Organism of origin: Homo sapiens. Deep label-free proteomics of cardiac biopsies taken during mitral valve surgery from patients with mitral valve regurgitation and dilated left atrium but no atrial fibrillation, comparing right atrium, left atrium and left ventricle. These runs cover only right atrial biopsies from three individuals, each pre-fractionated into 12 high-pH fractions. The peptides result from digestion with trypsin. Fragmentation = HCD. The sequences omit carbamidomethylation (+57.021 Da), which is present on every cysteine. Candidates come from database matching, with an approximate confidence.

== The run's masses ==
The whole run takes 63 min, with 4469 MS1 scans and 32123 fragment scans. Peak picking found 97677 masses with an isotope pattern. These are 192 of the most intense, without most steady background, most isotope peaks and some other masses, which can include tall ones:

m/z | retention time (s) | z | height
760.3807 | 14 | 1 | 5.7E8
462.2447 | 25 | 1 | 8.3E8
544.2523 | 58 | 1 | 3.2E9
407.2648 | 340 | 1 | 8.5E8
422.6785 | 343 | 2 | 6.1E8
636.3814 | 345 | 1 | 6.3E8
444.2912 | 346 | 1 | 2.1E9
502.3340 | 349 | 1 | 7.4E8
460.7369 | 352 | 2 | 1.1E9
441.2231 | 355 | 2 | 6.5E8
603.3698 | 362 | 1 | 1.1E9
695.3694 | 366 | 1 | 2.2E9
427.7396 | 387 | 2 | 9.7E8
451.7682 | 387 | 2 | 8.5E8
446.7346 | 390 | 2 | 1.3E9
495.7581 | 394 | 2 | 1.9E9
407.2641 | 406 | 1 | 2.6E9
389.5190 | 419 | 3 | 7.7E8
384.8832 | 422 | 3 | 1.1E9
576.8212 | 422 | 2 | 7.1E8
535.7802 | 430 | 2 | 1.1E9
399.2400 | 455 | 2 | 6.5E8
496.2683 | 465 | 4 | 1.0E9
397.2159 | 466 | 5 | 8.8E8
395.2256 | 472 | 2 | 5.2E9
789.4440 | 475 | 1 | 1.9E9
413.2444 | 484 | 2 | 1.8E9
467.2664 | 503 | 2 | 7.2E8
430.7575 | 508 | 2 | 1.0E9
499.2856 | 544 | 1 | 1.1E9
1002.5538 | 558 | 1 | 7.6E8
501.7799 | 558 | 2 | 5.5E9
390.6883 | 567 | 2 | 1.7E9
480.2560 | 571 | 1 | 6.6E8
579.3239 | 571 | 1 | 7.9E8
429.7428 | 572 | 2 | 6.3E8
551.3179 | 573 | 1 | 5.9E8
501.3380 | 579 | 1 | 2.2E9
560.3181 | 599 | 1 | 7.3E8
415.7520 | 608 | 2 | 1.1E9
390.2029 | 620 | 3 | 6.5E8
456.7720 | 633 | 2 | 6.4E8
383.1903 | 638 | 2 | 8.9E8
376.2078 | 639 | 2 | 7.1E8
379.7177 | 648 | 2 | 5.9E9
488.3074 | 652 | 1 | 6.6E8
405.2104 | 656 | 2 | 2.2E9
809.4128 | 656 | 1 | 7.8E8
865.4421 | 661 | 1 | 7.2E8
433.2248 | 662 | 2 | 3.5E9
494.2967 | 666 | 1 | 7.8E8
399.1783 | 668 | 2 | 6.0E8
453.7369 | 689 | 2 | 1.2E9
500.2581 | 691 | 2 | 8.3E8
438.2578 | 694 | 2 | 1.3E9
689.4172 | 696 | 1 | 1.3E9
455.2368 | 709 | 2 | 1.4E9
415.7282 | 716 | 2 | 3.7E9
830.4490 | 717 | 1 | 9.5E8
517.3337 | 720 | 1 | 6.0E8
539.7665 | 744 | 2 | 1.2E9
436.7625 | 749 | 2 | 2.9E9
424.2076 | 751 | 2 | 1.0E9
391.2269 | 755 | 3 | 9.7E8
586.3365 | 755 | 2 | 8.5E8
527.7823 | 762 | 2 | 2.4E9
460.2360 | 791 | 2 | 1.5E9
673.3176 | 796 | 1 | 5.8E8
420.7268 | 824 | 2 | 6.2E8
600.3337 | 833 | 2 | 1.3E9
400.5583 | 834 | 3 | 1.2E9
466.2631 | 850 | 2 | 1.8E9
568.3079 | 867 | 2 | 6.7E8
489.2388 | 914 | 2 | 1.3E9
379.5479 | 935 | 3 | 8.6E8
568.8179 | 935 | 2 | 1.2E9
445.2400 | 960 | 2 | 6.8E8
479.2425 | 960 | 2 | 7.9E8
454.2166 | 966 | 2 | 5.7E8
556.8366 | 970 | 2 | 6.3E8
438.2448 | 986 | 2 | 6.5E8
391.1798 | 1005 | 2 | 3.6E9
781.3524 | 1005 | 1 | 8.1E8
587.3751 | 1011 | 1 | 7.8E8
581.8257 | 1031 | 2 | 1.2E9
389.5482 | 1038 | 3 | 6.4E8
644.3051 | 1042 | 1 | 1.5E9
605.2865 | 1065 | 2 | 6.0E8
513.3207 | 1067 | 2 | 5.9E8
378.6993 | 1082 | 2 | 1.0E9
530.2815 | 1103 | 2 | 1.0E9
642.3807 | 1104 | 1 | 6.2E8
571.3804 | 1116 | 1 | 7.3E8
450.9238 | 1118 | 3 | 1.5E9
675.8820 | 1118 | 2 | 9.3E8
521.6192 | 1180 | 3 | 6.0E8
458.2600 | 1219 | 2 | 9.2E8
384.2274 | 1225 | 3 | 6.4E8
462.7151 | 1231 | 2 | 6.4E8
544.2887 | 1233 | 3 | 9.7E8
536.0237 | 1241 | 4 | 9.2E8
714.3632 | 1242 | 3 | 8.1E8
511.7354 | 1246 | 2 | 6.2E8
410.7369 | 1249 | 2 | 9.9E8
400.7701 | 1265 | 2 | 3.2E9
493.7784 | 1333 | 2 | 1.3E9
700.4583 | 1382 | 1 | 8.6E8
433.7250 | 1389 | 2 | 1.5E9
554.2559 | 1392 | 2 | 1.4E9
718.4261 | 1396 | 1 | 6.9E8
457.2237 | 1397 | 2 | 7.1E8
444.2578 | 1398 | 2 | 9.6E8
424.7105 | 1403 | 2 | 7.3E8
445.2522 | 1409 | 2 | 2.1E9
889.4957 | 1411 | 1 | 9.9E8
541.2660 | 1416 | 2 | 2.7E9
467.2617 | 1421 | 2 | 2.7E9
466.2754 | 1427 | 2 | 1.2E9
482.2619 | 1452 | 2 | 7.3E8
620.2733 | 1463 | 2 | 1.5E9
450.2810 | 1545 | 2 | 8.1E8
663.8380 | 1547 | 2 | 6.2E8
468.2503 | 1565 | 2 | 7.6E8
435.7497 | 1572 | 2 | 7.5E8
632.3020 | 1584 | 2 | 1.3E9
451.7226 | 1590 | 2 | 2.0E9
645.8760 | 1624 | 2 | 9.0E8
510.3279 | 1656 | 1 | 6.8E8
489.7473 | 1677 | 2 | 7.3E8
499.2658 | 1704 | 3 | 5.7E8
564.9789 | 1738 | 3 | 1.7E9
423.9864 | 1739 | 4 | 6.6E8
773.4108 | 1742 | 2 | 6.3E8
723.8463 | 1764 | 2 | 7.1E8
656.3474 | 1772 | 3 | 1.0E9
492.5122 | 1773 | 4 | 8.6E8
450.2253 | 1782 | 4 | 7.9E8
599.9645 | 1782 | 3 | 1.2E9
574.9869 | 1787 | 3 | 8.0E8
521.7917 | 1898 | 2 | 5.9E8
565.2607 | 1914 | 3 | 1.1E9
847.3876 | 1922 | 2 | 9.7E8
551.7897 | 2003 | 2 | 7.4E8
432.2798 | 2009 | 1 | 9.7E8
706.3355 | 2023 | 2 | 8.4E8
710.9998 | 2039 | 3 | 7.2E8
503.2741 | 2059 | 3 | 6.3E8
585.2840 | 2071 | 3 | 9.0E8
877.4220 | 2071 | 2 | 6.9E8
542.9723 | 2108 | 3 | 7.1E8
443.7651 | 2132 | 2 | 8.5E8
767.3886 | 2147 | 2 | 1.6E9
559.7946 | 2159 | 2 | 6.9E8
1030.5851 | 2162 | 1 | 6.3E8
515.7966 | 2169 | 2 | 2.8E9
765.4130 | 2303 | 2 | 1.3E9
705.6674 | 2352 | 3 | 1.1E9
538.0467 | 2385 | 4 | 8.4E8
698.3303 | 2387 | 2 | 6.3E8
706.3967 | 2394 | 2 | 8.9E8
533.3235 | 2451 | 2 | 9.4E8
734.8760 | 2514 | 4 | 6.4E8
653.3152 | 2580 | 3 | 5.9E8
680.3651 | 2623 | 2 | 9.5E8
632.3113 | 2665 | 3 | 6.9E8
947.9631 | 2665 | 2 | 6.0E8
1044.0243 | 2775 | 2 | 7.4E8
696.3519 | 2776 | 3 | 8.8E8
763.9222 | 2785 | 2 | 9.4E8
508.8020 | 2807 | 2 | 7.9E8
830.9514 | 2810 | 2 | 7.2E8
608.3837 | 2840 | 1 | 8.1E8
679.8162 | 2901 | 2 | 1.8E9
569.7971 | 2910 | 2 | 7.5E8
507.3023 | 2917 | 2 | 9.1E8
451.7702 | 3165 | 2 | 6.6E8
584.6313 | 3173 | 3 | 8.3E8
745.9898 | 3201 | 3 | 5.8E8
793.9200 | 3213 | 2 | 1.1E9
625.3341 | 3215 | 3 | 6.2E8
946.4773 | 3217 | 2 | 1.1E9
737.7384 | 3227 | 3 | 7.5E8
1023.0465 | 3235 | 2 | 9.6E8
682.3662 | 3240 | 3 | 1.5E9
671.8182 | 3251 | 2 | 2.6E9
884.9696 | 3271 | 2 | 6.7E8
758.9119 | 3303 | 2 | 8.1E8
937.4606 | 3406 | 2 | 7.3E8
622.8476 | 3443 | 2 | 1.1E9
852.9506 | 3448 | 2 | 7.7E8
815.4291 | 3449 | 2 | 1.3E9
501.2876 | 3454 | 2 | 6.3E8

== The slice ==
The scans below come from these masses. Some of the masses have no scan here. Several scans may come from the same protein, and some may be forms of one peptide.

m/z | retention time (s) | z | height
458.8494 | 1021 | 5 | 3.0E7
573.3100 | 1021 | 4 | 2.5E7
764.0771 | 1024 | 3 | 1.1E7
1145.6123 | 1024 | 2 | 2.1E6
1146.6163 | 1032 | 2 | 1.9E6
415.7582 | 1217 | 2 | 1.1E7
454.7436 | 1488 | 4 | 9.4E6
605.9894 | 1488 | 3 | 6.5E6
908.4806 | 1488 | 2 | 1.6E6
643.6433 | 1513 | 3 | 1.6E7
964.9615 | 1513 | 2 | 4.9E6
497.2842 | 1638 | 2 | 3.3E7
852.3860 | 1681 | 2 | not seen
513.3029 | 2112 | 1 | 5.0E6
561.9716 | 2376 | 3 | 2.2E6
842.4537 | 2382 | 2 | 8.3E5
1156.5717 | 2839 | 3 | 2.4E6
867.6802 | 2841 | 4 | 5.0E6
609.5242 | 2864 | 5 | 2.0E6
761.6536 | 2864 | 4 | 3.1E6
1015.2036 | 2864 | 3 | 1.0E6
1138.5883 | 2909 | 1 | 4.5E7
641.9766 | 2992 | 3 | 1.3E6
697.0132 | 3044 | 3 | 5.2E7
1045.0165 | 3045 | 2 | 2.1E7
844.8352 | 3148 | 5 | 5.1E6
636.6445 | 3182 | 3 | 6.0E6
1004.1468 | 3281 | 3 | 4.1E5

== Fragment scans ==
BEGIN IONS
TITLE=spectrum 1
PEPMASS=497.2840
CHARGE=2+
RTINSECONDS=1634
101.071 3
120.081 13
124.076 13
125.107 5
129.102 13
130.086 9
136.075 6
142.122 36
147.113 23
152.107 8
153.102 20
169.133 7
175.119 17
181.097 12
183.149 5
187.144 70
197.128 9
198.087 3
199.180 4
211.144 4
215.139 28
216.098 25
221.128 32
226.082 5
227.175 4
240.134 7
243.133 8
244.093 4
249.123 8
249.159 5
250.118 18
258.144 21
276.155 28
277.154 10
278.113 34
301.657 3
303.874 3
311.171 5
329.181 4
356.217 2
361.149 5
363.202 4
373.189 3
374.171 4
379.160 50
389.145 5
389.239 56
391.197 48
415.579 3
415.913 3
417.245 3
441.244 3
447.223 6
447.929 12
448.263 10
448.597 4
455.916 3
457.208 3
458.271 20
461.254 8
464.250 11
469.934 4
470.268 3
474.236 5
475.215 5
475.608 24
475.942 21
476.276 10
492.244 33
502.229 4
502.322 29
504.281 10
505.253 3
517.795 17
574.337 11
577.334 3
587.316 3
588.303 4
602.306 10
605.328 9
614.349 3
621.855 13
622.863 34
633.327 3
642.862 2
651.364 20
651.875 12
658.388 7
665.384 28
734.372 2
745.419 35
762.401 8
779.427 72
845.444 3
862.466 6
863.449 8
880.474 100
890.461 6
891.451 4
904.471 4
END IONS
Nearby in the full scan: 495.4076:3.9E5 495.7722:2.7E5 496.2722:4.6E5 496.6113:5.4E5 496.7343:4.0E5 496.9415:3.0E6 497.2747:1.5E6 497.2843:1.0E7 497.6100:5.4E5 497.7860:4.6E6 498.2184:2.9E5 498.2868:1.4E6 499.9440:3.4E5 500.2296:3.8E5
Possible peptides:
  ITNYIIEK, 0.50
  ITNYILEK, 0.50
These differ only by I and L, which have the same mass.
Protein: Titin (TTN, Q8WZ42) (or a close relative)
Ion assignments (top candidate): 880.474 -> y7, 779.427 -> y6, 187.144 -> a2, 389.239 -> y3, 379.160 -> int TNY, 391.197 -> int NYI, 278.113 -> int NY, 492.244 -> b4, 502.322 -> y4, 665.384 -> y5, 215.139 -> b2, 276.155 -> y2, 216.098 -> int TN, 147.113 -> y1, 258.144 -> y2-H2O, 250.118 -> int NY-CO, 129.102 -> y1-H2O, 464.250 -> a4, 277.154 -> int YI, 504.281 -> int NYII, 605.328 -> b5, 130.086 -> y1-NH3, 197.128 -> b2-H2O, 762.401 -> y6-NH3, 243.133 -> int IE, 863.449 -> y7-NH3, 862.466 -> y7-H2O, 136.075 -> Imm-Y, 249.159 -> int YI-CO, 311.171 -> b3-H2O, 474.236 -> b4-H2O, 361.149 -> int TNY-H2O, 475.215 -> b4-NH3, 227.175 -> int II, 329.181 -> b3, 588.303 -> b5-NH3, 199.180 -> int II-CO, 587.316 -> b5-H2O, 577.334 -> a5, 198.087 -> int TN-H2O, 356.217 -> int IIE

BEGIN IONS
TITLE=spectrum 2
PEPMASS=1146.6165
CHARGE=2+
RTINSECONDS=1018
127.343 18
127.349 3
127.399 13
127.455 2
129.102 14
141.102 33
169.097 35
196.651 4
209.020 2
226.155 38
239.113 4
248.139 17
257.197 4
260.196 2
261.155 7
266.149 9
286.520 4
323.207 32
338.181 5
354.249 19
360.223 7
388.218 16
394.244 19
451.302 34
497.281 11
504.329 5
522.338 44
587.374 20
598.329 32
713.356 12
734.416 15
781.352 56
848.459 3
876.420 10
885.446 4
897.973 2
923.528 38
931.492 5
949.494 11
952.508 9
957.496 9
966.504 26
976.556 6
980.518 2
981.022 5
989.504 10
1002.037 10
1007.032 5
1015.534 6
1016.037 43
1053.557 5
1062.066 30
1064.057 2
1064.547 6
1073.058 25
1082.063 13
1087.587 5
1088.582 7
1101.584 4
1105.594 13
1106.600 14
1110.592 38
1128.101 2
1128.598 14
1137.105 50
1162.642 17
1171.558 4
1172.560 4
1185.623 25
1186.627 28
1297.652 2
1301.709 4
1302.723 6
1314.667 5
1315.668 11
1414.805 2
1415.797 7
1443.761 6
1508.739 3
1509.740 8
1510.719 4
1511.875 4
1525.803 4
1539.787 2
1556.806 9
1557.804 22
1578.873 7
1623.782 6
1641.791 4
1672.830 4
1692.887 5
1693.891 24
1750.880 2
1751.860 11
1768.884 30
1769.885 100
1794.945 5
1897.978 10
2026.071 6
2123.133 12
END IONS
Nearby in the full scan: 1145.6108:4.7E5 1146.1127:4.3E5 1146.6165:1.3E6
Possible peptides:
  APPKKPDNKEPVLYDTHVNK as its M+2 isotope, 0.85
  APPKKPDN(deam)KEPVLYDTHVNK as its M+1 isotope, 0.10
The 1 Da shift has two readings: isotope or deamidation.
Protein: Titin (TTN, Q8WZ42)
Ion assignments (top candidate): 1769.885 -> y15 isotope, 1137.105 -> p-NH3^2+, 522.338 -> b5, 1016.037 -> b18^2+ isotope, 169.097 -> b2, 451.302 -> int PPKK, 141.102 -> a2, 598.329 -> y5, 323.207 -> int PPK, 1768.884 -> y15, 1186.627 -> y10 isotope, 1185.623 -> y10, 1693.891 -> b15 isotope, 1557.804 -> y13 isotope, 394.244 -> b4, 354.249 -> int PKK, 248.139 -> b3-H2O, 734.416 -> b7, 129.102 -> y1-H2O, 1106.600 -> b10 isotope, 1105.594 -> b10, 713.356 -> y6, 497.281 -> y4, 1751.860 -> y15-NH3, 1315.668 -> y11 isotope, 876.420 -> y7, 989.504 -> y8, 957.496 -> b17-NH3^2+, 266.149 -> b3, 1556.806 -> y13, 1415.797 -> b13 isotope, 1088.582 -> b10-H2O isotope, 261.155 -> y2, 360.223 -> y3, 1302.723 -> b12 isotope, 976.556 -> b9, 1015.534 -> b18^2+, 504.329 -> b5-H2O, 1692.887 -> b15, 1314.667 -> y11, 1007.032 -> b18-NH3^2+, 338.181 -> int THV, 1087.587 -> b10-H2O, 1101.584 -> y19-NH3^2+, 1301.709 -> b12, 848.459 -> b8, 1750.880 -> y15-H2O, 1414.805 -> b13, 1539.787 -> y13-NH3

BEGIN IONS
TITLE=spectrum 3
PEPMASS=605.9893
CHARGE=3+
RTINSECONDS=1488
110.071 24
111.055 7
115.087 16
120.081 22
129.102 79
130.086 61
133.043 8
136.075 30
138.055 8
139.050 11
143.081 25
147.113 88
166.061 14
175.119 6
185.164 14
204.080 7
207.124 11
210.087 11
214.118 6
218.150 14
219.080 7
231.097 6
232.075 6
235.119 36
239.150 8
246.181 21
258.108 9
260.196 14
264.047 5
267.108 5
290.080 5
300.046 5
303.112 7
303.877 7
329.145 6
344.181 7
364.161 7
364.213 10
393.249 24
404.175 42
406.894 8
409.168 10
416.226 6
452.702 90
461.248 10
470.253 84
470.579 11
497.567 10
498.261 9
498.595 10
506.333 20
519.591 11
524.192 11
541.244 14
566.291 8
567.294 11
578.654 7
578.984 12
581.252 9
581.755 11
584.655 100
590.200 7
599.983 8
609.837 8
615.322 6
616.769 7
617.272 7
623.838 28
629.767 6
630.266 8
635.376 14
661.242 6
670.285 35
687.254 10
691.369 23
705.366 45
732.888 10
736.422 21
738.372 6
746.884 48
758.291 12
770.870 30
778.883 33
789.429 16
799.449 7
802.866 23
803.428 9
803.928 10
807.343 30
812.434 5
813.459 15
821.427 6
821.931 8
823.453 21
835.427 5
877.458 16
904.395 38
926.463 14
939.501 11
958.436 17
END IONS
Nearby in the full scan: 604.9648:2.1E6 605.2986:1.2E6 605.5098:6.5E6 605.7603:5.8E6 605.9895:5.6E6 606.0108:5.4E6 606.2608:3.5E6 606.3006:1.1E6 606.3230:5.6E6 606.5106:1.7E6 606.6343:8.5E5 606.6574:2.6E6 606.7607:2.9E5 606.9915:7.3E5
Possible peptides:
  VRDSLRPDHGLYM(ox)IK, 0.99
Protein: Titin (TTN, Q8WZ42)
Ion assignments: 584.655 -> p-CH4SO^3+, 147.113 -> y1, 470.253 -> b8^2+, 129.102 -> y1-H2O, 130.086 -> y1-NH3, 705.366 -> b12^2+, 778.883 -> b13^2+, 136.075 -> Imm-Y, 623.838 -> b11^2+, 110.071 -> Imm-H, 120.081 -> b2-NH3^2+, 877.458 -> y7, 813.459 -> y7-CH4SO, 260.196 -> y2, 567.294 -> b10^2+, 939.501 -> b8, 461.248 -> b8-H2O^2+, 364.213 -> b6^2+, 599.983 -> p-H2O^3+, 239.150 -> b2-NH3, 615.322 -> b11-NH3^2+, 835.427 -> b14^2+

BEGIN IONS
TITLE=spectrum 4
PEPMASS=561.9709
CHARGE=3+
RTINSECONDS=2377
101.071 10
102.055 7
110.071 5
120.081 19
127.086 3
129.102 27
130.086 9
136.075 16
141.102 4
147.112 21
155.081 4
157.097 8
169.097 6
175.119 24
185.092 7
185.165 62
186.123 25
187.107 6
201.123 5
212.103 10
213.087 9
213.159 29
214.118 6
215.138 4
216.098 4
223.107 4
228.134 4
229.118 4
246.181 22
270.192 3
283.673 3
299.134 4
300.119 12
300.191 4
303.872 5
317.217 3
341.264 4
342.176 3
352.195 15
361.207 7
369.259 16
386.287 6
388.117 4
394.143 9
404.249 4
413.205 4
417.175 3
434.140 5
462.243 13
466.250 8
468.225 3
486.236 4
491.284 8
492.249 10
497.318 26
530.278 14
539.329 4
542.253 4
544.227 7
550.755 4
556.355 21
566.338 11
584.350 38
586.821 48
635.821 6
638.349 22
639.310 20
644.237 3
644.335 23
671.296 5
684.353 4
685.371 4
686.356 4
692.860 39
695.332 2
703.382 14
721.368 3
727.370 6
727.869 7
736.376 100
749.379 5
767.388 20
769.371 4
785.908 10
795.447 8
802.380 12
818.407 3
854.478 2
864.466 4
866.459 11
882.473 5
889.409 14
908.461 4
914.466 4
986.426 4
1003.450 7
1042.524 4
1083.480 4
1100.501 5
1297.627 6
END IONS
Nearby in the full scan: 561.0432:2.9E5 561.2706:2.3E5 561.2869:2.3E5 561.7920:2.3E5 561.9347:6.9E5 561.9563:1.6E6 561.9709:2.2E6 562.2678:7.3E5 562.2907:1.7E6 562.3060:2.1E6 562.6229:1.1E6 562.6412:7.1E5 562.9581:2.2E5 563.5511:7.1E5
Possible peptides:
  LVSPDLQLDASVRDR, 0.99
Protein: Titin (TTN, Q8WZ42)
Ion assignments: 736.376 -> y13^2+, 185.165 -> a2, 586.821 -> y10^2+, 692.860 -> y12^2+, 213.159 -> b2, 175.119 -> y1, 644.335 -> y11^2+, 352.195 -> y6^2+, 703.382 -> y6, 530.278 -> y9^2+, 462.243 -> y12^3+, 300.119 -> int SPD, 101.071 -> Imm-Q, 785.908 -> y14^2+, 466.250 -> y8^2+, 727.869 -> y13-NH3^2+, 635.821 -> y11-NH3^2+, 727.370 -> y13-H2O^2+, 684.353 -> y12-NH3^2+, 914.466 -> y8-NH3, 300.191 -> b3, 413.205 -> int SPDL, 1042.524 -> y9-NH3, 685.371 -> y6-H2O, 686.356 -> y6-NH3, 818.407 -> y7

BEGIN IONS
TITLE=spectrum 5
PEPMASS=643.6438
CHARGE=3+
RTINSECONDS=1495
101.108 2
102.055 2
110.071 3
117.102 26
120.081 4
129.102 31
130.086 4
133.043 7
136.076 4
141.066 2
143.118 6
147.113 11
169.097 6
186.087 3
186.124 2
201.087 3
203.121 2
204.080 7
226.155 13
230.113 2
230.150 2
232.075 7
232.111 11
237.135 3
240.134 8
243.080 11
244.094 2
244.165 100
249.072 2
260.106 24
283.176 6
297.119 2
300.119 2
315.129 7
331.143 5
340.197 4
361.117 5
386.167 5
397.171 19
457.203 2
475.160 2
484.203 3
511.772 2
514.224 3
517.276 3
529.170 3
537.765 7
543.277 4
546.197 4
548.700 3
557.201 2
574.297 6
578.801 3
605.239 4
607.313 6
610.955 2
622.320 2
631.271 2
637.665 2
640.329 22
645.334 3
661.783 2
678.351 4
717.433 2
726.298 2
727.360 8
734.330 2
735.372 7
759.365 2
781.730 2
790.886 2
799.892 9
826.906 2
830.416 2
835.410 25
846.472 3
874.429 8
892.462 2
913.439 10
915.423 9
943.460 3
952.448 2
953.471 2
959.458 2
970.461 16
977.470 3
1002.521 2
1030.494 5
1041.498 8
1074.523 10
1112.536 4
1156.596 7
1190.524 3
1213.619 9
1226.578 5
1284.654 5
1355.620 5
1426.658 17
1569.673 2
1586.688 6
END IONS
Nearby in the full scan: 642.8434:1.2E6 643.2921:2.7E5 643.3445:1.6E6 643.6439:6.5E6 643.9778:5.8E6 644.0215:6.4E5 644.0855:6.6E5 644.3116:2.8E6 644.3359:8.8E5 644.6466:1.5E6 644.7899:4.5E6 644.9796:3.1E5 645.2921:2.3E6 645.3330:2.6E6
Possible peptides:
  VCAENAAGPGKFSPPSDPK, 0.99
Protein: Titin (TTN, Q8WZ42)
Ion assignments: 244.165 -> y2, 129.102 -> y1-H2O, 835.410 -> y17^2+, 260.106 -> b2, 640.329 -> y6, 397.171 -> int PPSD, 226.155 -> y2-H2O, 147.113 -> y1, 232.111 -> a2, 1213.619 -> y12, 799.892 -> y16^2+, 915.423 -> y18^2+, 874.429 -> y8, 727.360 -> y7, 1156.596 -> y11, 735.372 -> y15^2+, 315.129 -> int AEN, 232.075 -> int CA, 133.043 -> Imm-C(cam), 204.080 -> int CA-CO, 283.176 -> int PGK, 607.313 -> y12^2+, 361.117 -> int CAE, 331.143 -> b3, 1284.654 -> y13, 386.167 -> int AENA, 130.086 -> y1-NH3, 120.081 -> Imm-F, 543.277 -> y5, 678.351 -> y14^2+, 340.197 -> int GPGK, 186.087 -> int NA, 517.276 -> int PGKFS, 578.801 -> y11^2+, 201.087 -> int AE, 790.886 -> y16-H2O^2+, 244.094 -> int EN, 475.160 -> int CAEN, 101.108 -> Imm-K, 297.119 -> int AEN-H2O, 300.119 -> int PSD, 622.320 -> y6-H2O, 102.055 -> Imm-E, 186.124 -> int GK, 557.201 -> b5-NH3, 1002.521 -> y9

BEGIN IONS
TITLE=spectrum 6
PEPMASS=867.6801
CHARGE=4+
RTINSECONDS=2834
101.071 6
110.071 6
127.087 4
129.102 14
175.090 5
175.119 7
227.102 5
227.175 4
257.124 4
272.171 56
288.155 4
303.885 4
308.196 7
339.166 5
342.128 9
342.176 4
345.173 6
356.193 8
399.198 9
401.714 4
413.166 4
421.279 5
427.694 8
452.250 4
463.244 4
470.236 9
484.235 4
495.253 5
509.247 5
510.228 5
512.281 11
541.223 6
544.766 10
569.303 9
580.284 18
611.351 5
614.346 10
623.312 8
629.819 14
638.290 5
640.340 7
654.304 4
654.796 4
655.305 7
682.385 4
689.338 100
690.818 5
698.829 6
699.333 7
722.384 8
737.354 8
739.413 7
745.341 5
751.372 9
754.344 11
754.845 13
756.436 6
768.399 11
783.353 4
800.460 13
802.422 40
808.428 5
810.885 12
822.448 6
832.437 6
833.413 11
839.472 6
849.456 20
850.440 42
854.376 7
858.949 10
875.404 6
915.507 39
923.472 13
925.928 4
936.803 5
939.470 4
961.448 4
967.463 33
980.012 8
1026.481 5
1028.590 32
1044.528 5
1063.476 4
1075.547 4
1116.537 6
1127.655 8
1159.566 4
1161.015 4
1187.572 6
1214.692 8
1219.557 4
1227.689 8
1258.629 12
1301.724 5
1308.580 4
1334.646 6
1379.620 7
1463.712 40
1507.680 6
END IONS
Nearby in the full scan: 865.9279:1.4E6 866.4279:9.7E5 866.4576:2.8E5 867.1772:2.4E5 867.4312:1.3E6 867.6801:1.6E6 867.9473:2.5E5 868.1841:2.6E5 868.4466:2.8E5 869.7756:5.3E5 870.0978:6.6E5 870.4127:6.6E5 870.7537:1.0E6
Possible peptides:
  AMKDGVHDIPEDAQLETAENSSVIIIPECKR as its M+2 isotope, 0.99
Protein: Titin (TTN, Q8WZ42)
Ion assignments: 689.338 -> y5, 850.440 -> y15-NH3^2+, 802.422 -> y6, 915.507 -> y7, 967.463 -> b9, 1028.590 -> y8, 754.845 -> b14^2+ isotope, 923.472 -> y16^2+, 810.885 -> b15^2+, 754.344 -> b14^2+, 858.949 -> y15^2+, 342.128 -> int PED, 427.694 -> b8^2+, 1214.692 -> y10, 1127.655 -> y9, 980.012 -> y17^2+, 655.305 -> int PEDAQL isotope, 854.376 -> b8, 1379.620 -> b13, 175.119 -> y1, 541.223 -> int PEDAQ, 345.173 -> y5^2+, 1507.680 -> b14, 101.071 -> Imm-Q, 875.404 -> b16^2+, 110.071 -> Imm-H, 175.090 -> a2, 227.102 -> int PE, 808.428 -> y14^2+, 1301.724 -> y11, 745.341 -> b14-H2O^2+, 939.470 -> a9, 654.304 -> int PEDAQL, 1308.580 -> b12, 654.796 -> b12^2+, 413.166 -> int PEDA, 1161.015 -> b22-H2O^2+, 925.928 -> b17^2+, 484.235 -> b9^2+, 1219.557 -> b23^2+, 961.448 -> b18^2+, 463.244 -> y3, 401.714 -> y6^2+, 227.175 -> int II

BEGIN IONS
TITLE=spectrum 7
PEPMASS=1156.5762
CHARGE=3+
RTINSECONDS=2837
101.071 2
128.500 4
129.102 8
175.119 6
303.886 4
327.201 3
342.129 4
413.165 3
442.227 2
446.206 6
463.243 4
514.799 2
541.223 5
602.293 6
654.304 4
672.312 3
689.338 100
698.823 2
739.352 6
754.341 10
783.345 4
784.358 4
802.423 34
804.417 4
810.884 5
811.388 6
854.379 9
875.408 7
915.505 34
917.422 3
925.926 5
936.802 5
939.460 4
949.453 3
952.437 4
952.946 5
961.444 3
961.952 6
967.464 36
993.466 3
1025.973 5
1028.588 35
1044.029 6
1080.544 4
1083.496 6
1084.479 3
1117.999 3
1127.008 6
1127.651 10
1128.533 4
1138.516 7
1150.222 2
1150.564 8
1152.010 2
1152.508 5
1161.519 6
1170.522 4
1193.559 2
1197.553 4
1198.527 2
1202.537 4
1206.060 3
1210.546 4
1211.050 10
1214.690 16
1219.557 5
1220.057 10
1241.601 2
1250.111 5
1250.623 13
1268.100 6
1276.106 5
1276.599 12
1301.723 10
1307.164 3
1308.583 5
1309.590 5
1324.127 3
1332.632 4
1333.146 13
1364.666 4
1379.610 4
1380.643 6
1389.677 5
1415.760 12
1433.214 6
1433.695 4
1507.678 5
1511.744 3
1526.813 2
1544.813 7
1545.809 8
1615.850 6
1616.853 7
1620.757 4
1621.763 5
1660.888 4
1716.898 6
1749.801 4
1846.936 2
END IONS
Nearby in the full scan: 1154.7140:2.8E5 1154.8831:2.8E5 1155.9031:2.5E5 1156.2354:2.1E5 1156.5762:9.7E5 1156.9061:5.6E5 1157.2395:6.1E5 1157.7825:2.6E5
Possible peptides:
  AMKDGVHDIPEDAQLETAENSSVIIIPECKR as its M+2 isotope, 0.99
Protein: Titin (TTN, Q8WZ42)
Ion assignments: 689.338 -> y5, 967.464 -> b9, 1028.588 -> y8, 915.505 -> y7, 802.423 -> y6, 1214.690 -> y10, 1250.623 -> y22^2+ isotope, 1415.760 -> y12, 1276.599 -> b24^2+ isotope, 1127.651 -> y9, 1301.723 -> y11, 1220.057 -> b23^2+ isotope, 754.341 -> b14^2+, 1211.050 -> b23-NH3^2+, 854.379 -> b8, 1545.809 -> y13 isotope, 1150.564 -> p-NH3^3+ isotope, 1616.853 -> y14 isotope, 1544.813 -> y13, 875.408 -> b16^2+, 175.119 -> y1, 1161.519 -> b22-NH3^2+, 1044.029 -> y18^2+, 739.352 -> b7, 602.293 -> b6, 811.388 -> b15^2+ isotope, 1716.898 -> y15, 446.206 -> b4, 1615.850 -> y14, 961.952 -> b18^2+ isotope, 952.946 -> b18-NH3^2+, 541.223 -> int PEDAQ, 1219.557 -> b23^2+, 1276.106 -> b24^2+, 1025.973 -> b19^2+, 1309.590 -> b12 isotope, 810.884 -> b15^2+, 1621.763 -> b15 isotope, 1308.583 -> b12, 1507.678 -> b14, 925.926 -> b17^2+, 1250.111 -> y22^2+, 1749.801 -> b16, 1210.546 -> b23-H2O^2+, 1379.610 -> b13, 1332.632 -> b25^2+, 1620.757 -> b15, 952.437 -> b18-H2O^2+, 463.243 -> y3, 342.129 -> int PED, 654.304 -> int PEDAQL, 961.444 -> b18^2+, 672.312 -> y5-NH3, 1324.127 -> b25-NH3^2+, 917.422 -> b17-NH3^2+, 949.453 -> b9-H2O, 413.165 -> int PEDA, 1117.999 -> b21-NH3^2+, 1526.813 -> y13-H2O, 1193.559 -> b11, 1150.222 -> p-NH3^3+, 101.071 -> Imm-Q, 1241.601 -> y22-NH3^2+, 442.227 -> int AQLE, 514.799 -> y8^2+

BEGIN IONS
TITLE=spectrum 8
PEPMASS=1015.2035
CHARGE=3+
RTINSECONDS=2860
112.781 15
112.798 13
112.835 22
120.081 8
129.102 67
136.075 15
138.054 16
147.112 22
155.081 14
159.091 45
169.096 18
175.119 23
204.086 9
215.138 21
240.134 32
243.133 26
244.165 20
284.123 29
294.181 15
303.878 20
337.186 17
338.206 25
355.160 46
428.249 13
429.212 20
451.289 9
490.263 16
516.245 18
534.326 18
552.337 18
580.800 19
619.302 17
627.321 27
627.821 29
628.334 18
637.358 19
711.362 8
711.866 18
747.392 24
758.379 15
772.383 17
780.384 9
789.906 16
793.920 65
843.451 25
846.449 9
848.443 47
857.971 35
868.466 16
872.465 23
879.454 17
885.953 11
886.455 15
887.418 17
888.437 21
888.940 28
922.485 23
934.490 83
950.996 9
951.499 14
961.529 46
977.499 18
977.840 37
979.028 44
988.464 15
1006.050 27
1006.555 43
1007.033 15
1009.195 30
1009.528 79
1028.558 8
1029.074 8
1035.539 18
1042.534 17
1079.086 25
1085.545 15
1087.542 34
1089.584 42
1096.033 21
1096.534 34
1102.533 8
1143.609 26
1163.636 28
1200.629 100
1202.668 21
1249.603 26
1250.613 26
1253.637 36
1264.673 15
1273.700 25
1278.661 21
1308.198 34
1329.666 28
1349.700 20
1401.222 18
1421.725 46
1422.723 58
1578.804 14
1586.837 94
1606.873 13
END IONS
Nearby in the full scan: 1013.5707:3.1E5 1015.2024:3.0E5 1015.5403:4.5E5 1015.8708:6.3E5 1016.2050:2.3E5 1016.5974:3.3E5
Possible peptides:
  IEWSKNETVIEKPTDALQITKEEVSR, 0.99
Protein: Titin (TTN, Q8WZ42)
Ion assignments: 1200.629 -> b10, 1586.837 -> y14, 934.490 -> y24^3+, 1009.528 -> p-NH3^3+, 793.920 -> y14^2+, 848.443 -> y7, 961.529 -> y8, 159.091 -> Imm-W, 979.028 -> y17^2+, 1089.584 -> y9, 977.840 -> y25^3+ isotope, 857.971 -> y15^2+, 1308.198 -> y23^2+, 1087.542 -> b9, 1009.195 -> p-H2O^3+, 1329.666 -> b11, 627.321 -> b5-NH3, 1143.609 -> y20^2+, 243.133 -> b2, 1079.086 -> y19^2+, 1273.700 -> y11, 747.392 -> y6, 175.119 -> y1, 922.485 -> y16^2+, 872.465 -> y23^3+, 215.138 -> a2, 1202.668 -> y10, 429.212 -> b3, 637.358 -> y11^2+, 516.245 -> b4, 1401.222 -> y24^2+, 977.499 -> y25^3+, 619.302 -> y5, 887.418 -> b7, 490.263 -> y4, 886.455 -> b15^2+ isotope, 758.379 -> b6, 988.464 -> b8, 1264.673 -> y22^2+, 885.953 -> b15^2+, 1028.558 -> y18^2+

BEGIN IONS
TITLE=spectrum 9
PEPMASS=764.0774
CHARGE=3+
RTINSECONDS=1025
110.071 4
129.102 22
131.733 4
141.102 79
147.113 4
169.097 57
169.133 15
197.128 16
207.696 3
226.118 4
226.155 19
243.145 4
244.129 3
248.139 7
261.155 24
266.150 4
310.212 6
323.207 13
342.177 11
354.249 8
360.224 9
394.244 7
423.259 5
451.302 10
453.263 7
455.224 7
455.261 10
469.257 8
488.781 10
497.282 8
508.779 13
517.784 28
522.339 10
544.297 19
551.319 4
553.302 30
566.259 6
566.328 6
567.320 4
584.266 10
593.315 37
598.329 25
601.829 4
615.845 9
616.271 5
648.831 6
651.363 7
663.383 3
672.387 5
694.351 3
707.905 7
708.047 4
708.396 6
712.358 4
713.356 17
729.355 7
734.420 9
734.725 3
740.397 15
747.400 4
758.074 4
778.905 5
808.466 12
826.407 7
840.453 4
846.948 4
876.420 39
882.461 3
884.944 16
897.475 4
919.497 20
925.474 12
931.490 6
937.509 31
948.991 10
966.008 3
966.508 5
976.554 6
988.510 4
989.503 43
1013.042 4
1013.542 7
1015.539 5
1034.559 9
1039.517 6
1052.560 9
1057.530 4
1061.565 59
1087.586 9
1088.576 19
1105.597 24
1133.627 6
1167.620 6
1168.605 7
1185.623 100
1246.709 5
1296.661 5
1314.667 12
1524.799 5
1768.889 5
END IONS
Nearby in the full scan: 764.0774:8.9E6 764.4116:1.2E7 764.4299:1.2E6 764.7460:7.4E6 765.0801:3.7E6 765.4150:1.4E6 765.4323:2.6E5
Possible peptides:
  APPKKPDNKEPVLYDTHVNK, 0.99
Protein: Titin (TTN, Q8WZ42)
Ion assignments: 1185.623 -> y10, 141.102 -> a2, 1061.565 -> y18^2+, 169.097 -> b2, 989.503 -> y8, 876.420 -> y7, 593.315 -> y10^2+, 553.302 -> b10^2+, 598.329 -> y5, 1105.597 -> b10, 261.155 -> y2, 129.102 -> y1-H2O, 544.297 -> b10-H2O^2+, 226.155 -> int PK, 1088.576 -> y9, 713.356 -> y6, 197.128 -> int PV, 884.944 -> y15^2+, 169.133 -> int PV-CO, 740.397 -> y19^3+, 323.207 -> int PPK, 1314.667 -> y11, 522.339 -> b5, 451.302 -> int PPKK, 584.266 -> int PDNKE, 948.991 -> y16^2+, 488.781 -> b9^2+, 1087.586 -> b10-H2O, 734.420 -> b7, 360.224 -> y3, 1052.560 -> y18-H2O^2+, 354.249 -> int PKK, 497.282 -> y4, 651.363 -> b12^2+, 248.139 -> b3-H2O, 1013.542 -> y17^2+ isotope, 394.244 -> b4, 707.905 -> b13^2+, 455.224 -> int KPDN, 1168.605 -> y10-NH3, 976.554 -> b9, 648.831 -> y11-H2O^2+, 1167.620 -> y10-H2O, 310.212 -> int PVL, 566.328 -> int PKKPD, 1768.889 -> y15, 1015.539 -> b18^2+, 966.508 -> b17^2+ isotope, 778.905 -> y13^2+, 1296.661 -> y11-H2O, 266.150 -> b3, 243.145 -> y2-H2O, 147.113 -> y1, 846.948 -> b15^2+, 601.829 -> b11^2+, 708.047 -> y18^3+, 1013.042 -> y17^2+, 110.071 -> Imm-H, 758.074 -> p-H2O^3+, 897.475 -> b16^2+, 966.008 -> b17^2+, 663.383 -> int PPKKPD, 244.129 -> y2-NH3

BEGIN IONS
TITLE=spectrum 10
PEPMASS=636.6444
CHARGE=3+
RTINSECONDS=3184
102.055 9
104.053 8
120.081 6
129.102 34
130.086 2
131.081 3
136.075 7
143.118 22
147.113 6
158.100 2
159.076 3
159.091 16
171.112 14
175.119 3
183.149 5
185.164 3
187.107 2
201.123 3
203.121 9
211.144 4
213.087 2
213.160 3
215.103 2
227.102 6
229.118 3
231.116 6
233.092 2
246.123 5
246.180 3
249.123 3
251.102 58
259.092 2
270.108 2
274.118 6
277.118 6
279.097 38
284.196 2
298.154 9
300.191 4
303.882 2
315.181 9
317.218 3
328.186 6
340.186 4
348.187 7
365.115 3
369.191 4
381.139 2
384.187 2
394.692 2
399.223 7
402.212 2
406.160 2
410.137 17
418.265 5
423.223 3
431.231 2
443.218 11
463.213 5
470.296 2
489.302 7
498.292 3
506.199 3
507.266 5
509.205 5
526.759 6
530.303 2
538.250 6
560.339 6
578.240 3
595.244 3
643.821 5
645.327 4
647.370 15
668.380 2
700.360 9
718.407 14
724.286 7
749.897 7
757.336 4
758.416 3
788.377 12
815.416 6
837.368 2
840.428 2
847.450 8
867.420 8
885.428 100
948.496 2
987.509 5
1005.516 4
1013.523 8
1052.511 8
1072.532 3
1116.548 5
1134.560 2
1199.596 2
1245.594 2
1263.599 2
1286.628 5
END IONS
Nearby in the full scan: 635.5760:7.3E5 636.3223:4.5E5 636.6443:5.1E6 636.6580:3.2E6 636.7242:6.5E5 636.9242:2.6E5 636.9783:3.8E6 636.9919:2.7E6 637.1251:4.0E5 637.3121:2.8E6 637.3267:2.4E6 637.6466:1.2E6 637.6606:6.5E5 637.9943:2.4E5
Possible peptides:
  DYMVISWKPPLDDGGSK, 0.99
Protein: Titin (TTN, Q8WZ42)
Ion assignments: 885.428 -> y9, 251.102 -> a2, 279.097 -> b2, 129.102 -> y1-H2O, 410.137 -> b3, 159.091 -> Imm-W, 788.377 -> y8, 443.218 -> y9^2+, 315.181 -> int WK, 700.360 -> y13^2+, 203.121 -> int MV-CO, 104.053 -> Imm-M, 867.420 -> y9-H2O, 1013.523 -> y10, 136.075 -> Imm-Y, 749.897 -> y14^2+, 348.187 -> y4, 231.116 -> int MV, 274.118 -> int SW, 815.416 -> y15^2+, 538.250 -> int PPLDD, 147.113 -> y1, 509.205 -> b4, 246.123 -> int SW-CO, 183.149 -> int PL-CO, 463.213 -> y5, 643.821 -> y12^2+, 1286.628 -> y12, 507.266 -> y10^2+, 211.144 -> int PL, 300.191 -> int VIS, 201.123 -> int IS, 185.164 -> int VI-CO, 423.223 -> int PPLD, 229.118 -> int LD, 213.160 -> int VI, 578.240 -> y6, 1199.596 -> y11, 130.086 -> y1-NH3, 394.692 -> y8^2+, 402.212 -> int SWK, 431.231 -> int MVIS
Probable co-eluting peptide: AVLDVFEEGTEASAATAVK/3 at m/z 636.66, with 171.112 -> b2, 246.180 -> y2, 284.196 -> b3, 317.218 -> y3, 399.223 -> b4, 418.265 -> y4, 489.302 -> y5, 498.292 -> b5, 560.339 -> y6, 647.370 -> y7, 718.407 -> y8, 847.450 -> y9, 948.496 -> y10, 1005.516 -> y11, 1134.560 -> y12, 1263.599 -> y13

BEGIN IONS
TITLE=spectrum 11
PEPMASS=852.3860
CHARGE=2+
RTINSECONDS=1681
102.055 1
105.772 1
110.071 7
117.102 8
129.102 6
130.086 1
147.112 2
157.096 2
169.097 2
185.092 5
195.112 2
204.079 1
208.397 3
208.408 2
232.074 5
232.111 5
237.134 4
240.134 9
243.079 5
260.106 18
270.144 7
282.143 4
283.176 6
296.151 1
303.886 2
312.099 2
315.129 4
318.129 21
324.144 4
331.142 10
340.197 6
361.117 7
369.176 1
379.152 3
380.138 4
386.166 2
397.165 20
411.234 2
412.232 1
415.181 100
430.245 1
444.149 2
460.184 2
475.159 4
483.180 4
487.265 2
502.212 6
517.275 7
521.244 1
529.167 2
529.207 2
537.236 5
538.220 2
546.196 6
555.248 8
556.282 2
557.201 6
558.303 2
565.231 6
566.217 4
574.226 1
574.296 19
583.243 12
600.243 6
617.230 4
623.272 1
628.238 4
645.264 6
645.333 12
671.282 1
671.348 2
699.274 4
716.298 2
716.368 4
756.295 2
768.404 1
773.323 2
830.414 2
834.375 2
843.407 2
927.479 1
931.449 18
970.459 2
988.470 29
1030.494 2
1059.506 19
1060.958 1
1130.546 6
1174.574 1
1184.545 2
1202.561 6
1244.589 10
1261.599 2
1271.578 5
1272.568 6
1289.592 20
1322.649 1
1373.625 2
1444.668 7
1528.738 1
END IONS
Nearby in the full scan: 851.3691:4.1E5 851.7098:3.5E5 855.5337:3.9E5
Compared with scan 5, the neutral mass is about 225.15 Da lighter. Recurring here: scan 5's b2 and b3. Shifted by that mass: that scan's y5 to 318.129 (y3 here), y6 to 415.181 (y4 here), y7 to 502.212 (y5 here), y11 to 931.449 (y9 here), y12 to 988.470 (y10 here).
Possible peptides:
  VCAENAAGPGKFSPPSD, 0.99
Protein: Titin (TTN, Q8WZ42)
Ion assignments: 415.181 -> y4, 988.470 -> y10, 318.129 -> y3, 1289.592 -> b13, 1059.506 -> y11, 260.106 -> b2, 931.449 -> y9, 1244.589 -> y13, 331.142 -> b3, 517.275 -> int PGKFS, 361.117 -> int CAE, 1444.668 -> y15, 645.264 -> b6, 340.197 -> int GPGK, 1130.546 -> y12, 502.212 -> y5, 557.201 -> b5-NH3, 1272.568 -> b13-NH3, 283.176 -> int PGK, 1202.561 -> b12, 1271.578 -> b13-H2O, 232.111 -> a2, 232.074 -> int CA, 185.092 -> int SP, 628.238 -> b6-NH3, 315.129 -> int AEN, 282.143 -> int SPP, 475.159 -> int CAEN, 699.274 -> b7-NH3, 157.096 -> int SP-CO, 1184.545 -> b12-H2O, 195.112 -> int PP, 970.459 -> y10-H2O, 1373.625 -> y14, 386.166 -> int AENA, 756.295 -> b8-NH3, 716.298 -> b7, 773.323 -> b8, 460.184 -> b4, 1261.599 -> a13, 102.055 -> Imm-E, 574.226 -> b5, 369.176 -> int SPPS, 430.245 -> int PGKF, 204.079 -> int CA-CO

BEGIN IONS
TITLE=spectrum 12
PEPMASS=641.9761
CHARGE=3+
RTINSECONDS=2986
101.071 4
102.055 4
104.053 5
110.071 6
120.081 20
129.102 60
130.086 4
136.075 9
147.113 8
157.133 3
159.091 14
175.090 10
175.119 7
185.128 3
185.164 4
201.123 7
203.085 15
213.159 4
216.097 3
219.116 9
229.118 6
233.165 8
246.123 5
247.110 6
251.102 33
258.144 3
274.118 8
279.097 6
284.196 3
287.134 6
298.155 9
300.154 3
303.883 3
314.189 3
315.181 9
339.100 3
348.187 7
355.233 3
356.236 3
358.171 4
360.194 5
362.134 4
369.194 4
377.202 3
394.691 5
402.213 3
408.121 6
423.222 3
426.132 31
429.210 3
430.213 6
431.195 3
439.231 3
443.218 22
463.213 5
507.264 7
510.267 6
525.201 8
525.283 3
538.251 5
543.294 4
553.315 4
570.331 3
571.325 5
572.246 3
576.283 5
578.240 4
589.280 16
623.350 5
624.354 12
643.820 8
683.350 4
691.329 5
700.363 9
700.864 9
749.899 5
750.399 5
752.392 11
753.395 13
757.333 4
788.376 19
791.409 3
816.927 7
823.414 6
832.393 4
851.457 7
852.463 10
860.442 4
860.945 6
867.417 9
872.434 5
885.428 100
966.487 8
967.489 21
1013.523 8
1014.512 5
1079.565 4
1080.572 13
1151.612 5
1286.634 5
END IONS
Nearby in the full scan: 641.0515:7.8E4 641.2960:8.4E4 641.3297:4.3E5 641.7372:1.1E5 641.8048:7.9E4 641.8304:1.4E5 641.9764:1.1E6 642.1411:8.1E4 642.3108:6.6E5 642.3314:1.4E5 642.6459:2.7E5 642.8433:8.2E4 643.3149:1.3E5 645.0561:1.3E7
Compared with scan 10, this peptide measures about 16.00 Da heavier. Recurring here: scan 10's y9, y9^2+, y10, y10^2+, y12, y12^2+, y13^2+ and y14^2+. Moved by the same mass, divided by the ion's charge: scan 10's b3 to 426.132, b4 to 525.201, y15^2+ to 823.414.
Possible peptides:
  DYM(ox)VISWKPPLDDGGSK, 0.99
Protein: Titin (TTN, Q8WZ42)
Ion assignments: 885.428 -> y9, 129.102 -> y1-H2O, 251.102 -> a2, 426.132 -> b3, 443.218 -> y9^2+, 788.376 -> y8, 159.091 -> Imm-W, 219.116 -> int M(ox)V-CO, 700.864 -> y13^2+ isotope, 136.075 -> Imm-Y, 700.363 -> y13^2+, 315.181 -> int WK, 867.417 -> y9-H2O, 1013.523 -> y10, 643.820 -> y12^2+, 147.113 -> y1, 525.201 -> b4, 274.118 -> int SW, 348.187 -> y4, 201.123 -> int IS, 507.264 -> y10^2+, 823.414 -> y15^2+, 247.110 -> int M(ox)V, 408.121 -> b3-H2O, 279.097 -> b2, 229.118 -> int LD, 360.194 -> int M(ox)VI, 1286.634 -> y12, 104.053 -> Imm-M, 750.399 -> y14^2+ isotope, 749.899 -> y14^2+, 463.213 -> y5, 538.251 -> int PPLDD, 246.123 -> int SW-CO, 691.329 -> y7, 394.691 -> y8^2+, 130.086 -> y1-NH3, 362.134 -> b3-CH4SO, 578.240 -> y6, 185.164 -> int VI-CO, 213.159 -> int VI, 423.222 -> int PPLD, 402.213 -> int SWK, 791.409 -> y15-CH4SO^2+

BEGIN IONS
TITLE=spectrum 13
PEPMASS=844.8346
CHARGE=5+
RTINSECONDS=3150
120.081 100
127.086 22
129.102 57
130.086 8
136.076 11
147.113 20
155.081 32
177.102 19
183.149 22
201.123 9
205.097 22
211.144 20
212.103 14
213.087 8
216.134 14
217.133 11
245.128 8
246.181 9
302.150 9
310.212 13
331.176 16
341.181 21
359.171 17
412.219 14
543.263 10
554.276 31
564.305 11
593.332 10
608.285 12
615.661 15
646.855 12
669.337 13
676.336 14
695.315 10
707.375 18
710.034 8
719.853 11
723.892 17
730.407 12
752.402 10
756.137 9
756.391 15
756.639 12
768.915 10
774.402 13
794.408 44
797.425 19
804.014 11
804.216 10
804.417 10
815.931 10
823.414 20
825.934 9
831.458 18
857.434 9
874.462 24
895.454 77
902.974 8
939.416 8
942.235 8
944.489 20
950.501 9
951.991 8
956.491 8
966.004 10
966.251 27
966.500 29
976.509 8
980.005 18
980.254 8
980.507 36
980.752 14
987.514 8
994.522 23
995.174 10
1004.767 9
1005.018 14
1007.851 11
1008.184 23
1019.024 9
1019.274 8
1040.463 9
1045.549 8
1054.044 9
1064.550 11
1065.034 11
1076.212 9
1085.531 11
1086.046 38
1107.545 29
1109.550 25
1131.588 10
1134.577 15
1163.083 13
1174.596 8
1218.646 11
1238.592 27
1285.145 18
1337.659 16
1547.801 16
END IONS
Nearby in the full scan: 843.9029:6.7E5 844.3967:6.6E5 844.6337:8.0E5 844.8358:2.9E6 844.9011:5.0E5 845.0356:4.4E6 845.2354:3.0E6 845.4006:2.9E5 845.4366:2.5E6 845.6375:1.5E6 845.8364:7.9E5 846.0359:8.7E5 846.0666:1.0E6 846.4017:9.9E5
Possible peptides:
  FGPGPPCVSKPLVAKDPFGPPDAPDKPIVEDVTSNSM(ox)LVK as its M+1 isotope, 0.99
Protein: Titin (TTN, Q8WZ42)
Ion assignments: 120.081 -> Imm-F, 895.454 -> y8, 129.102 -> y1-H2O, 794.408 -> y7, 1086.046 -> y20^2+, 980.507 -> y18^2+ isotope, 155.081 -> int GP, 1238.592 -> y11, 1109.550 -> y10, 874.462 -> b17^2+, 994.522 -> y9, 127.086 -> int GP-CO, 183.149 -> int PL-CO, 205.097 -> b2, 341.181 -> int KDP, 147.113 -> y1, 944.489 -> y17^2+, 211.144 -> int PL, 177.102 -> a2, 707.375 -> y6, 1285.145 -> y24^2+, 980.005 -> y18^2+, 831.458 -> y8-CH4SO, 359.171 -> b4, 1337.659 -> y12, 331.176 -> a4, 1547.801 -> y14, 1134.577 -> y21^2+, 216.134 -> int SK, 412.219 -> int AKDP, 212.103 -> int GPG, 669.337 -> y12^2+, 310.212 -> int PLV, 1163.083 -> y22^2+, 774.402 -> y14^2+, 608.285 -> int PGPPCV, 730.407 -> y7-CH4SO, 217.133 -> int PF-CO, 1064.550 -> b21-H2O^2+, 593.332 -> y5, 825.934 -> b16^2+, 201.123 -> int VT, 302.150 -> b3, 1054.044 -> y20-CH4SO^2+, 246.181 -> y2, 976.509 -> b19^2+, 1045.549 -> y10-CH4SO, 130.086 -> y1-NH3, 245.128 -> int PF, 213.087 -> int DP, 1174.596 -> y11-CH4SO

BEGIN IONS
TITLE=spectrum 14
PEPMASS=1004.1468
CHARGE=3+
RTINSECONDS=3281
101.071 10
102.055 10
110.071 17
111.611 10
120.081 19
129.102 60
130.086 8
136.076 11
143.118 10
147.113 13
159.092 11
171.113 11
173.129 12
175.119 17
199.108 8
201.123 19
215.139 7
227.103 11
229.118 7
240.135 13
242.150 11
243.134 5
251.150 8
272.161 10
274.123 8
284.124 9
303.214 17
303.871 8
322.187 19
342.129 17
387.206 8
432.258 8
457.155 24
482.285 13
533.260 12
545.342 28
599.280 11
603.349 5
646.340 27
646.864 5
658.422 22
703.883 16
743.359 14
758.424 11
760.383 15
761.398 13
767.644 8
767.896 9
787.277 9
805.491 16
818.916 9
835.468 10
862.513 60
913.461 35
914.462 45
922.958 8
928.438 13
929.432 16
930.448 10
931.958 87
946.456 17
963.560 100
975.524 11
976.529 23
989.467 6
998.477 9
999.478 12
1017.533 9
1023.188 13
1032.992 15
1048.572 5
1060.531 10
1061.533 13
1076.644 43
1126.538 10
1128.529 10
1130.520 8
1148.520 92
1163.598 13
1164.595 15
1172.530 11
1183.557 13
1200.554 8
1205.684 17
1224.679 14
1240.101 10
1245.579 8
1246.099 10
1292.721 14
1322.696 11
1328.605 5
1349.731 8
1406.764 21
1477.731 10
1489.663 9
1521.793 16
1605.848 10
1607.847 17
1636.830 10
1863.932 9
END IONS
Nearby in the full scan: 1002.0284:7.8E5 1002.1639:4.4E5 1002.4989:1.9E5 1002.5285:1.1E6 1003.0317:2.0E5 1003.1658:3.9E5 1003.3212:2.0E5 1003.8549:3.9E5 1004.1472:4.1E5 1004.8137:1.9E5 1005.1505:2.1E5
Possible peptides:
  KMCLLNWSDPEDDGGSEITGFIIERK, 0.99
Protein: Titin (TTN, Q8WZ42)
Ion assignments: 963.560 -> y8, 1148.520 -> b9, 931.958 -> y17^2+, 862.513 -> y7, 129.102 -> y1-H2O, 1076.644 -> y9, 545.342 -> y4, 646.340 -> b5, 457.155 -> int DPED, 658.422 -> y5, 1406.764 -> y13, 120.081 -> Imm-F, 946.456 -> b7, 303.214 -> y2, 342.129 -> int DPE, 1205.684 -> y10, 703.883 -> y13^2+, 929.432 -> b7-NH3, 805.491 -> y6, 1521.793 -> y14, 1032.992 -> y19^2+, 760.383 -> b6, 743.359 -> b6-NH3, 1292.721 -> y11, 761.398 -> y14^2+, 482.285 -> y8^2+, 147.113 -> y1, 533.260 -> b4, 227.103 -> int PE, 159.092 -> Imm-W, 272.161 -> int ITG, 102.055 -> Imm-E, 1636.830 -> y15, 818.916 -> y15^2+, 998.477 -> p-NH3^3+, 922.958 -> y17-H2O^2+, 432.258 -> y3, 387.206 -> int CLL, 130.086 -> y1-NH3, 1130.520 -> b9-H2O, 1245.579 -> b10, 274.123 -> int CL, 199.108 -> int PE-CO, 1349.731 -> y12, 215.139 -> int IT, 989.467 -> y18^2+, 243.134 -> int EI, 603.349 -> y10^2+, 646.864 -> y11^2+

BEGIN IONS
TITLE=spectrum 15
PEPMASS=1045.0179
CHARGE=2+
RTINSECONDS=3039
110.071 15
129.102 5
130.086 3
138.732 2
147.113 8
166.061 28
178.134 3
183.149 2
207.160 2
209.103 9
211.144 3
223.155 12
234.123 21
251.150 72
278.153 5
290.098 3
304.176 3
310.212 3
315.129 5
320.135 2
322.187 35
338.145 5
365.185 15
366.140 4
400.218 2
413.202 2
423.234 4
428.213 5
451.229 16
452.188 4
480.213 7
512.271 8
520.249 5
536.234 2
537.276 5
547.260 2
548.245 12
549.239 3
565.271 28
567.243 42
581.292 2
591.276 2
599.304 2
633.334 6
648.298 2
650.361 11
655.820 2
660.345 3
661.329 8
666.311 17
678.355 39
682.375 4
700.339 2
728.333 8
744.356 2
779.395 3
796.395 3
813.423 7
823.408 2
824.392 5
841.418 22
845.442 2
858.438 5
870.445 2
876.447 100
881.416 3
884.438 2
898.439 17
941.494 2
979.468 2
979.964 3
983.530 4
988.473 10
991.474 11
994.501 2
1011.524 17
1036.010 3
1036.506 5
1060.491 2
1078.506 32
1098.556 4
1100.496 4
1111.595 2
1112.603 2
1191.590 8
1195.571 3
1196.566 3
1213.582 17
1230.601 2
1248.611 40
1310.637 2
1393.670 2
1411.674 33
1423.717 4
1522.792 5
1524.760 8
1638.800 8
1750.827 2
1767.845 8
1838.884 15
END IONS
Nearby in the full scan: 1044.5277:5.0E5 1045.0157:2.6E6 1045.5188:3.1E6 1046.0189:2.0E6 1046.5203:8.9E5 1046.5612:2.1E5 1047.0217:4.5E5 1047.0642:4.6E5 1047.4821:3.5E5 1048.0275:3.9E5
Possible peptides:
  IHAENLYGISDPLVSDSMK, 0.99
Protein: Titin (TTN, Q8WZ42)
Ion assignments: 876.447 -> y8, 251.150 -> b2, 567.243 -> y5, 1248.611 -> y12, 678.355 -> b6, 322.187 -> b3, 1411.674 -> y13, 1078.506 -> y10, 565.271 -> b5, 841.418 -> b7, 898.439 -> b8, 1213.582 -> b11, 666.311 -> y6, 1011.524 -> b9, 451.229 -> b4, 110.071 -> Imm-H, 365.185 -> y3, 1838.884 -> y17, 548.245 -> b5-NH3, 223.155 -> a2, 650.361 -> a6, 991.474 -> y9, 988.473 -> y18^2+, 209.103 -> int HA, 1524.760 -> y14, 1191.590 -> y11, 147.113 -> y1, 1638.800 -> y15, 512.271 -> int PLVSD, 661.329 -> b6-NH3, 1767.845 -> y16, 480.213 -> y4, 813.423 -> a7, 537.276 -> a5, 278.153 -> y2, 338.145 -> int HAE, 129.102 -> y1-H2O, 858.438 -> y8-H2O, 1036.506 -> p-NH3^2+, 824.392 -> b7-NH3, 428.213 -> int AENL, 1522.792 -> b14, 315.129 -> int AEN, 452.188 -> int HAEN, 983.530 -> a9, 1423.717 -> b13, 1098.556 -> b10, 423.234 -> a4, 1196.566 -> b11-NH3, 130.086 -> y1-NH3, 304.176 -> b3-H2O, 881.416 -> b8-NH3, 310.212 -> int PLV, 660.345 -> b6-H2O, 1036.010 -> p-H2O^2+, 779.395 -> y7, 290.098 -> int SDS, 1195.571 -> b11-H2O, 211.144 -> int PL, 979.964 -> y18-NH3^2+, 599.304 -> int PLVSDS, 994.501 -> b9-NH3, 655.820 -> b12^2+, 870.445 -> a8, 1230.601 -> y12-H2O, 413.202 -> int ISDP, 1393.670 -> y13-H2O, 320.135 -> int HAE-H2O, 1060.491 -> y10-H2O, 823.408 -> b7-H2O, 979.468 -> y18-H2O^2+, 648.298 -> y6-H2O, 547.260 -> b5-H2O, 183.149 -> int PL-CO, 1310.637 -> b12, 1750.827 -> y16-NH3

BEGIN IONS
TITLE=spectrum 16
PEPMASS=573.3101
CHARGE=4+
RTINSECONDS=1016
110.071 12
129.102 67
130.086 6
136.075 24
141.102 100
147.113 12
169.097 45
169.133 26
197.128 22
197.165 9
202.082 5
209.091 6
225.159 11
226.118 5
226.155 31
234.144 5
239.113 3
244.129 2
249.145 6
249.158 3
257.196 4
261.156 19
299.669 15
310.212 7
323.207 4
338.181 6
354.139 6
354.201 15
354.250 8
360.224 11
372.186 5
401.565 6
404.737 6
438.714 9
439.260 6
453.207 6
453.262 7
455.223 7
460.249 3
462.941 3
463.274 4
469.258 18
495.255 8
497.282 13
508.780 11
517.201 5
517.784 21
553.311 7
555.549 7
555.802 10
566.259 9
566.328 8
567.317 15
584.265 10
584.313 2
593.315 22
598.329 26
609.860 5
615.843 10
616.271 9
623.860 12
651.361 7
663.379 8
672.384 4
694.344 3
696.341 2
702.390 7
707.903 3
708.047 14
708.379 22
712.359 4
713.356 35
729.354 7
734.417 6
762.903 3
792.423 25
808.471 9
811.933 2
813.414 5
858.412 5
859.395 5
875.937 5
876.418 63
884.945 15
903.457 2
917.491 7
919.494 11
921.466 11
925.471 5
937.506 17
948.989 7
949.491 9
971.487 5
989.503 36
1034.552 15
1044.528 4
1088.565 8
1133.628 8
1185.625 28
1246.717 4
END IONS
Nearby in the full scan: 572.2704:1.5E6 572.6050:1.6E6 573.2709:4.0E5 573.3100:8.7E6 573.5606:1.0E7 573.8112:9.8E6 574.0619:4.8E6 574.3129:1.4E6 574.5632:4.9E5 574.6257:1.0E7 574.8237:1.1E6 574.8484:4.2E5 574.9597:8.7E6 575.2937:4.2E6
Same neutral mass as scan 9, at another charge and at about the same time. Recurring here: that scan's y7, y8, y9, y10, y10^2+, y15^2+, y16^2+ and y18^3+.
Possible peptides:
  APPKKPDNKEPVLYDTHVNK, 0.99
Protein: Titin (TTN, Q8WZ42)
Ion assignments: 141.102 -> a2, 129.102 -> y1-H2O, 876.418 -> y7, 169.097 -> b2, 989.503 -> y8, 713.356 -> y6, 226.155 -> int PK, 1185.625 -> y10, 598.329 -> y5, 169.133 -> int PV-CO, 136.075 -> Imm-Y, 197.128 -> int PV, 708.379 -> y18^3+ isotope, 593.315 -> y10^2+, 261.156 -> y2, 884.945 -> y15^2+, 299.669 -> y5^2+, 708.047 -> y18^3+, 497.282 -> y4, 110.071 -> Imm-H, 147.113 -> y1, 360.224 -> y3, 584.265 -> int PDNKE, 555.802 -> y19^4+ isotope, 438.714 -> y7^2+, 949.491 -> y16^2+ isotope, 354.250 -> int PKK, 1088.565 -> y9, 495.255 -> y8^2+, 566.328 -> int PKKPD, 663.379 -> int PPKKPD, 310.212 -> int PVL, 555.549 -> y19^4+, 651.361 -> b12^2+, 948.989 -> y16^2+, 455.223 -> int KPDN, 453.207 -> int DTHV, 130.086 -> y1-NH3, 354.139 -> int DTH, 734.417 -> b7, 338.181 -> int THV, 249.145 -> y4^2+, 859.395 -> y7-NH3, 372.186 -> int NKE, 517.201 -> int YDTH, 858.412 -> y7-H2O, 875.937 -> y15-H2O^2+, 971.487 -> y8-H2O, 257.196 -> int KK, 323.207 -> int PPK, 239.113 -> int TH, 707.903 -> b13^2+, 584.313 -> y10-H2O^2+, 244.129 -> y2-NH3

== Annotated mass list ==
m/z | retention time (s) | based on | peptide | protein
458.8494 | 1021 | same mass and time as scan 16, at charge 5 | APPKKPDNKEPVLYDTHVNK | TTN
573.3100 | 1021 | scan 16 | APPKKPDNKEPVLYDTHVNK | TTN
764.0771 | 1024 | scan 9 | APPKKPDNKEPVLYDTHVNK | TTN
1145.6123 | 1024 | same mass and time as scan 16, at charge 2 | APPKKPDNKEPVLYDTHVNK | TTN
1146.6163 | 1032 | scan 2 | APPKKPDNKEPVLYDTHVNK as its M+2 isotope | TTN
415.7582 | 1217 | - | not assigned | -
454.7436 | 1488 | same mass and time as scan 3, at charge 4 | VRDSLRPDHGLYM(ox)IK | TTN
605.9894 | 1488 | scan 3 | VRDSLRPDHGLYM(ox)IK | TTN
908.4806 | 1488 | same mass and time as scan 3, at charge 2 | VRDSLRPDHGLYM(ox)IK | TTN
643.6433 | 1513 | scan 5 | VCAENAAGPGKFSPPSDPK | TTN
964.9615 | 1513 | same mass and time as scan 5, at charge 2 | VCAENAAGPGKFSPPSDPK | TTN
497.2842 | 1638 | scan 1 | ITNYIIEK (I or L uncertain) | TTN (or a close relative)
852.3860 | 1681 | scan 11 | VCAENAAGPGKFSPPSD | TTN
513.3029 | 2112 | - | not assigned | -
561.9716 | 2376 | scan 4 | LVSPDLQLDASVRDR | TTN
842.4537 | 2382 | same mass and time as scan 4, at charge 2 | LVSPDLQLDASVRDR | TTN
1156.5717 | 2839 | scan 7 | AMKDGVHDIPEDAQLETAENSSVIIIPECKR as its M+2 isotope | TTN
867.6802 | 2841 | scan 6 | AMKDGVHDIPEDAQLETAENSSVIIIPECKR as its M+2 isotope | TTN
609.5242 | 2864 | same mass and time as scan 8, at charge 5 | IEWSKNETVIEKPTDALQITKEEVSR | TTN
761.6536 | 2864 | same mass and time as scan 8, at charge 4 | IEWSKNETVIEKPTDALQITKEEVSR | TTN
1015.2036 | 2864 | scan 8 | IEWSKNETVIEKPTDALQITKEEVSR | TTN
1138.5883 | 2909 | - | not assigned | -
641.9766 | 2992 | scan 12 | DYM(ox)VISWKPPLDDGGSK | TTN
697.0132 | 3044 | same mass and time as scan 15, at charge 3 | IHAENLYGISDPLVSDSMK | TTN
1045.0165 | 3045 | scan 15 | IHAENLYGISDPLVSDSMK | TTN
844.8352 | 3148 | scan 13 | FGPGPPCVSKPLVAKDPFGPPDAPDKPIVEDVTSNSM(ox)LVK as its M+1 isotope | TTN
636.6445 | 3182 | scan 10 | DYMVISWKPPLDDGGSK | TTN
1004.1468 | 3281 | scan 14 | KMCLLNWSDPEDDGGSEITGFIIERK | TTN

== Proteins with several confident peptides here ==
- Scans 1, 2, 3, 4, 5, 6, 7, 8, 9, 10, 11, 12, 13, 14, 15 and 16: 12 peptides of Titin (TTN, Q8WZ42). These scans cover residues 15695-15709, 15810-15849, 15903-15921, 16138-16163, 16357-16382, 16780-16810, 17080-17099, 17446-17460, 17854-17878 and 17913-17931 of its 34350 residues. 1 of the peptides could also come from a close relative.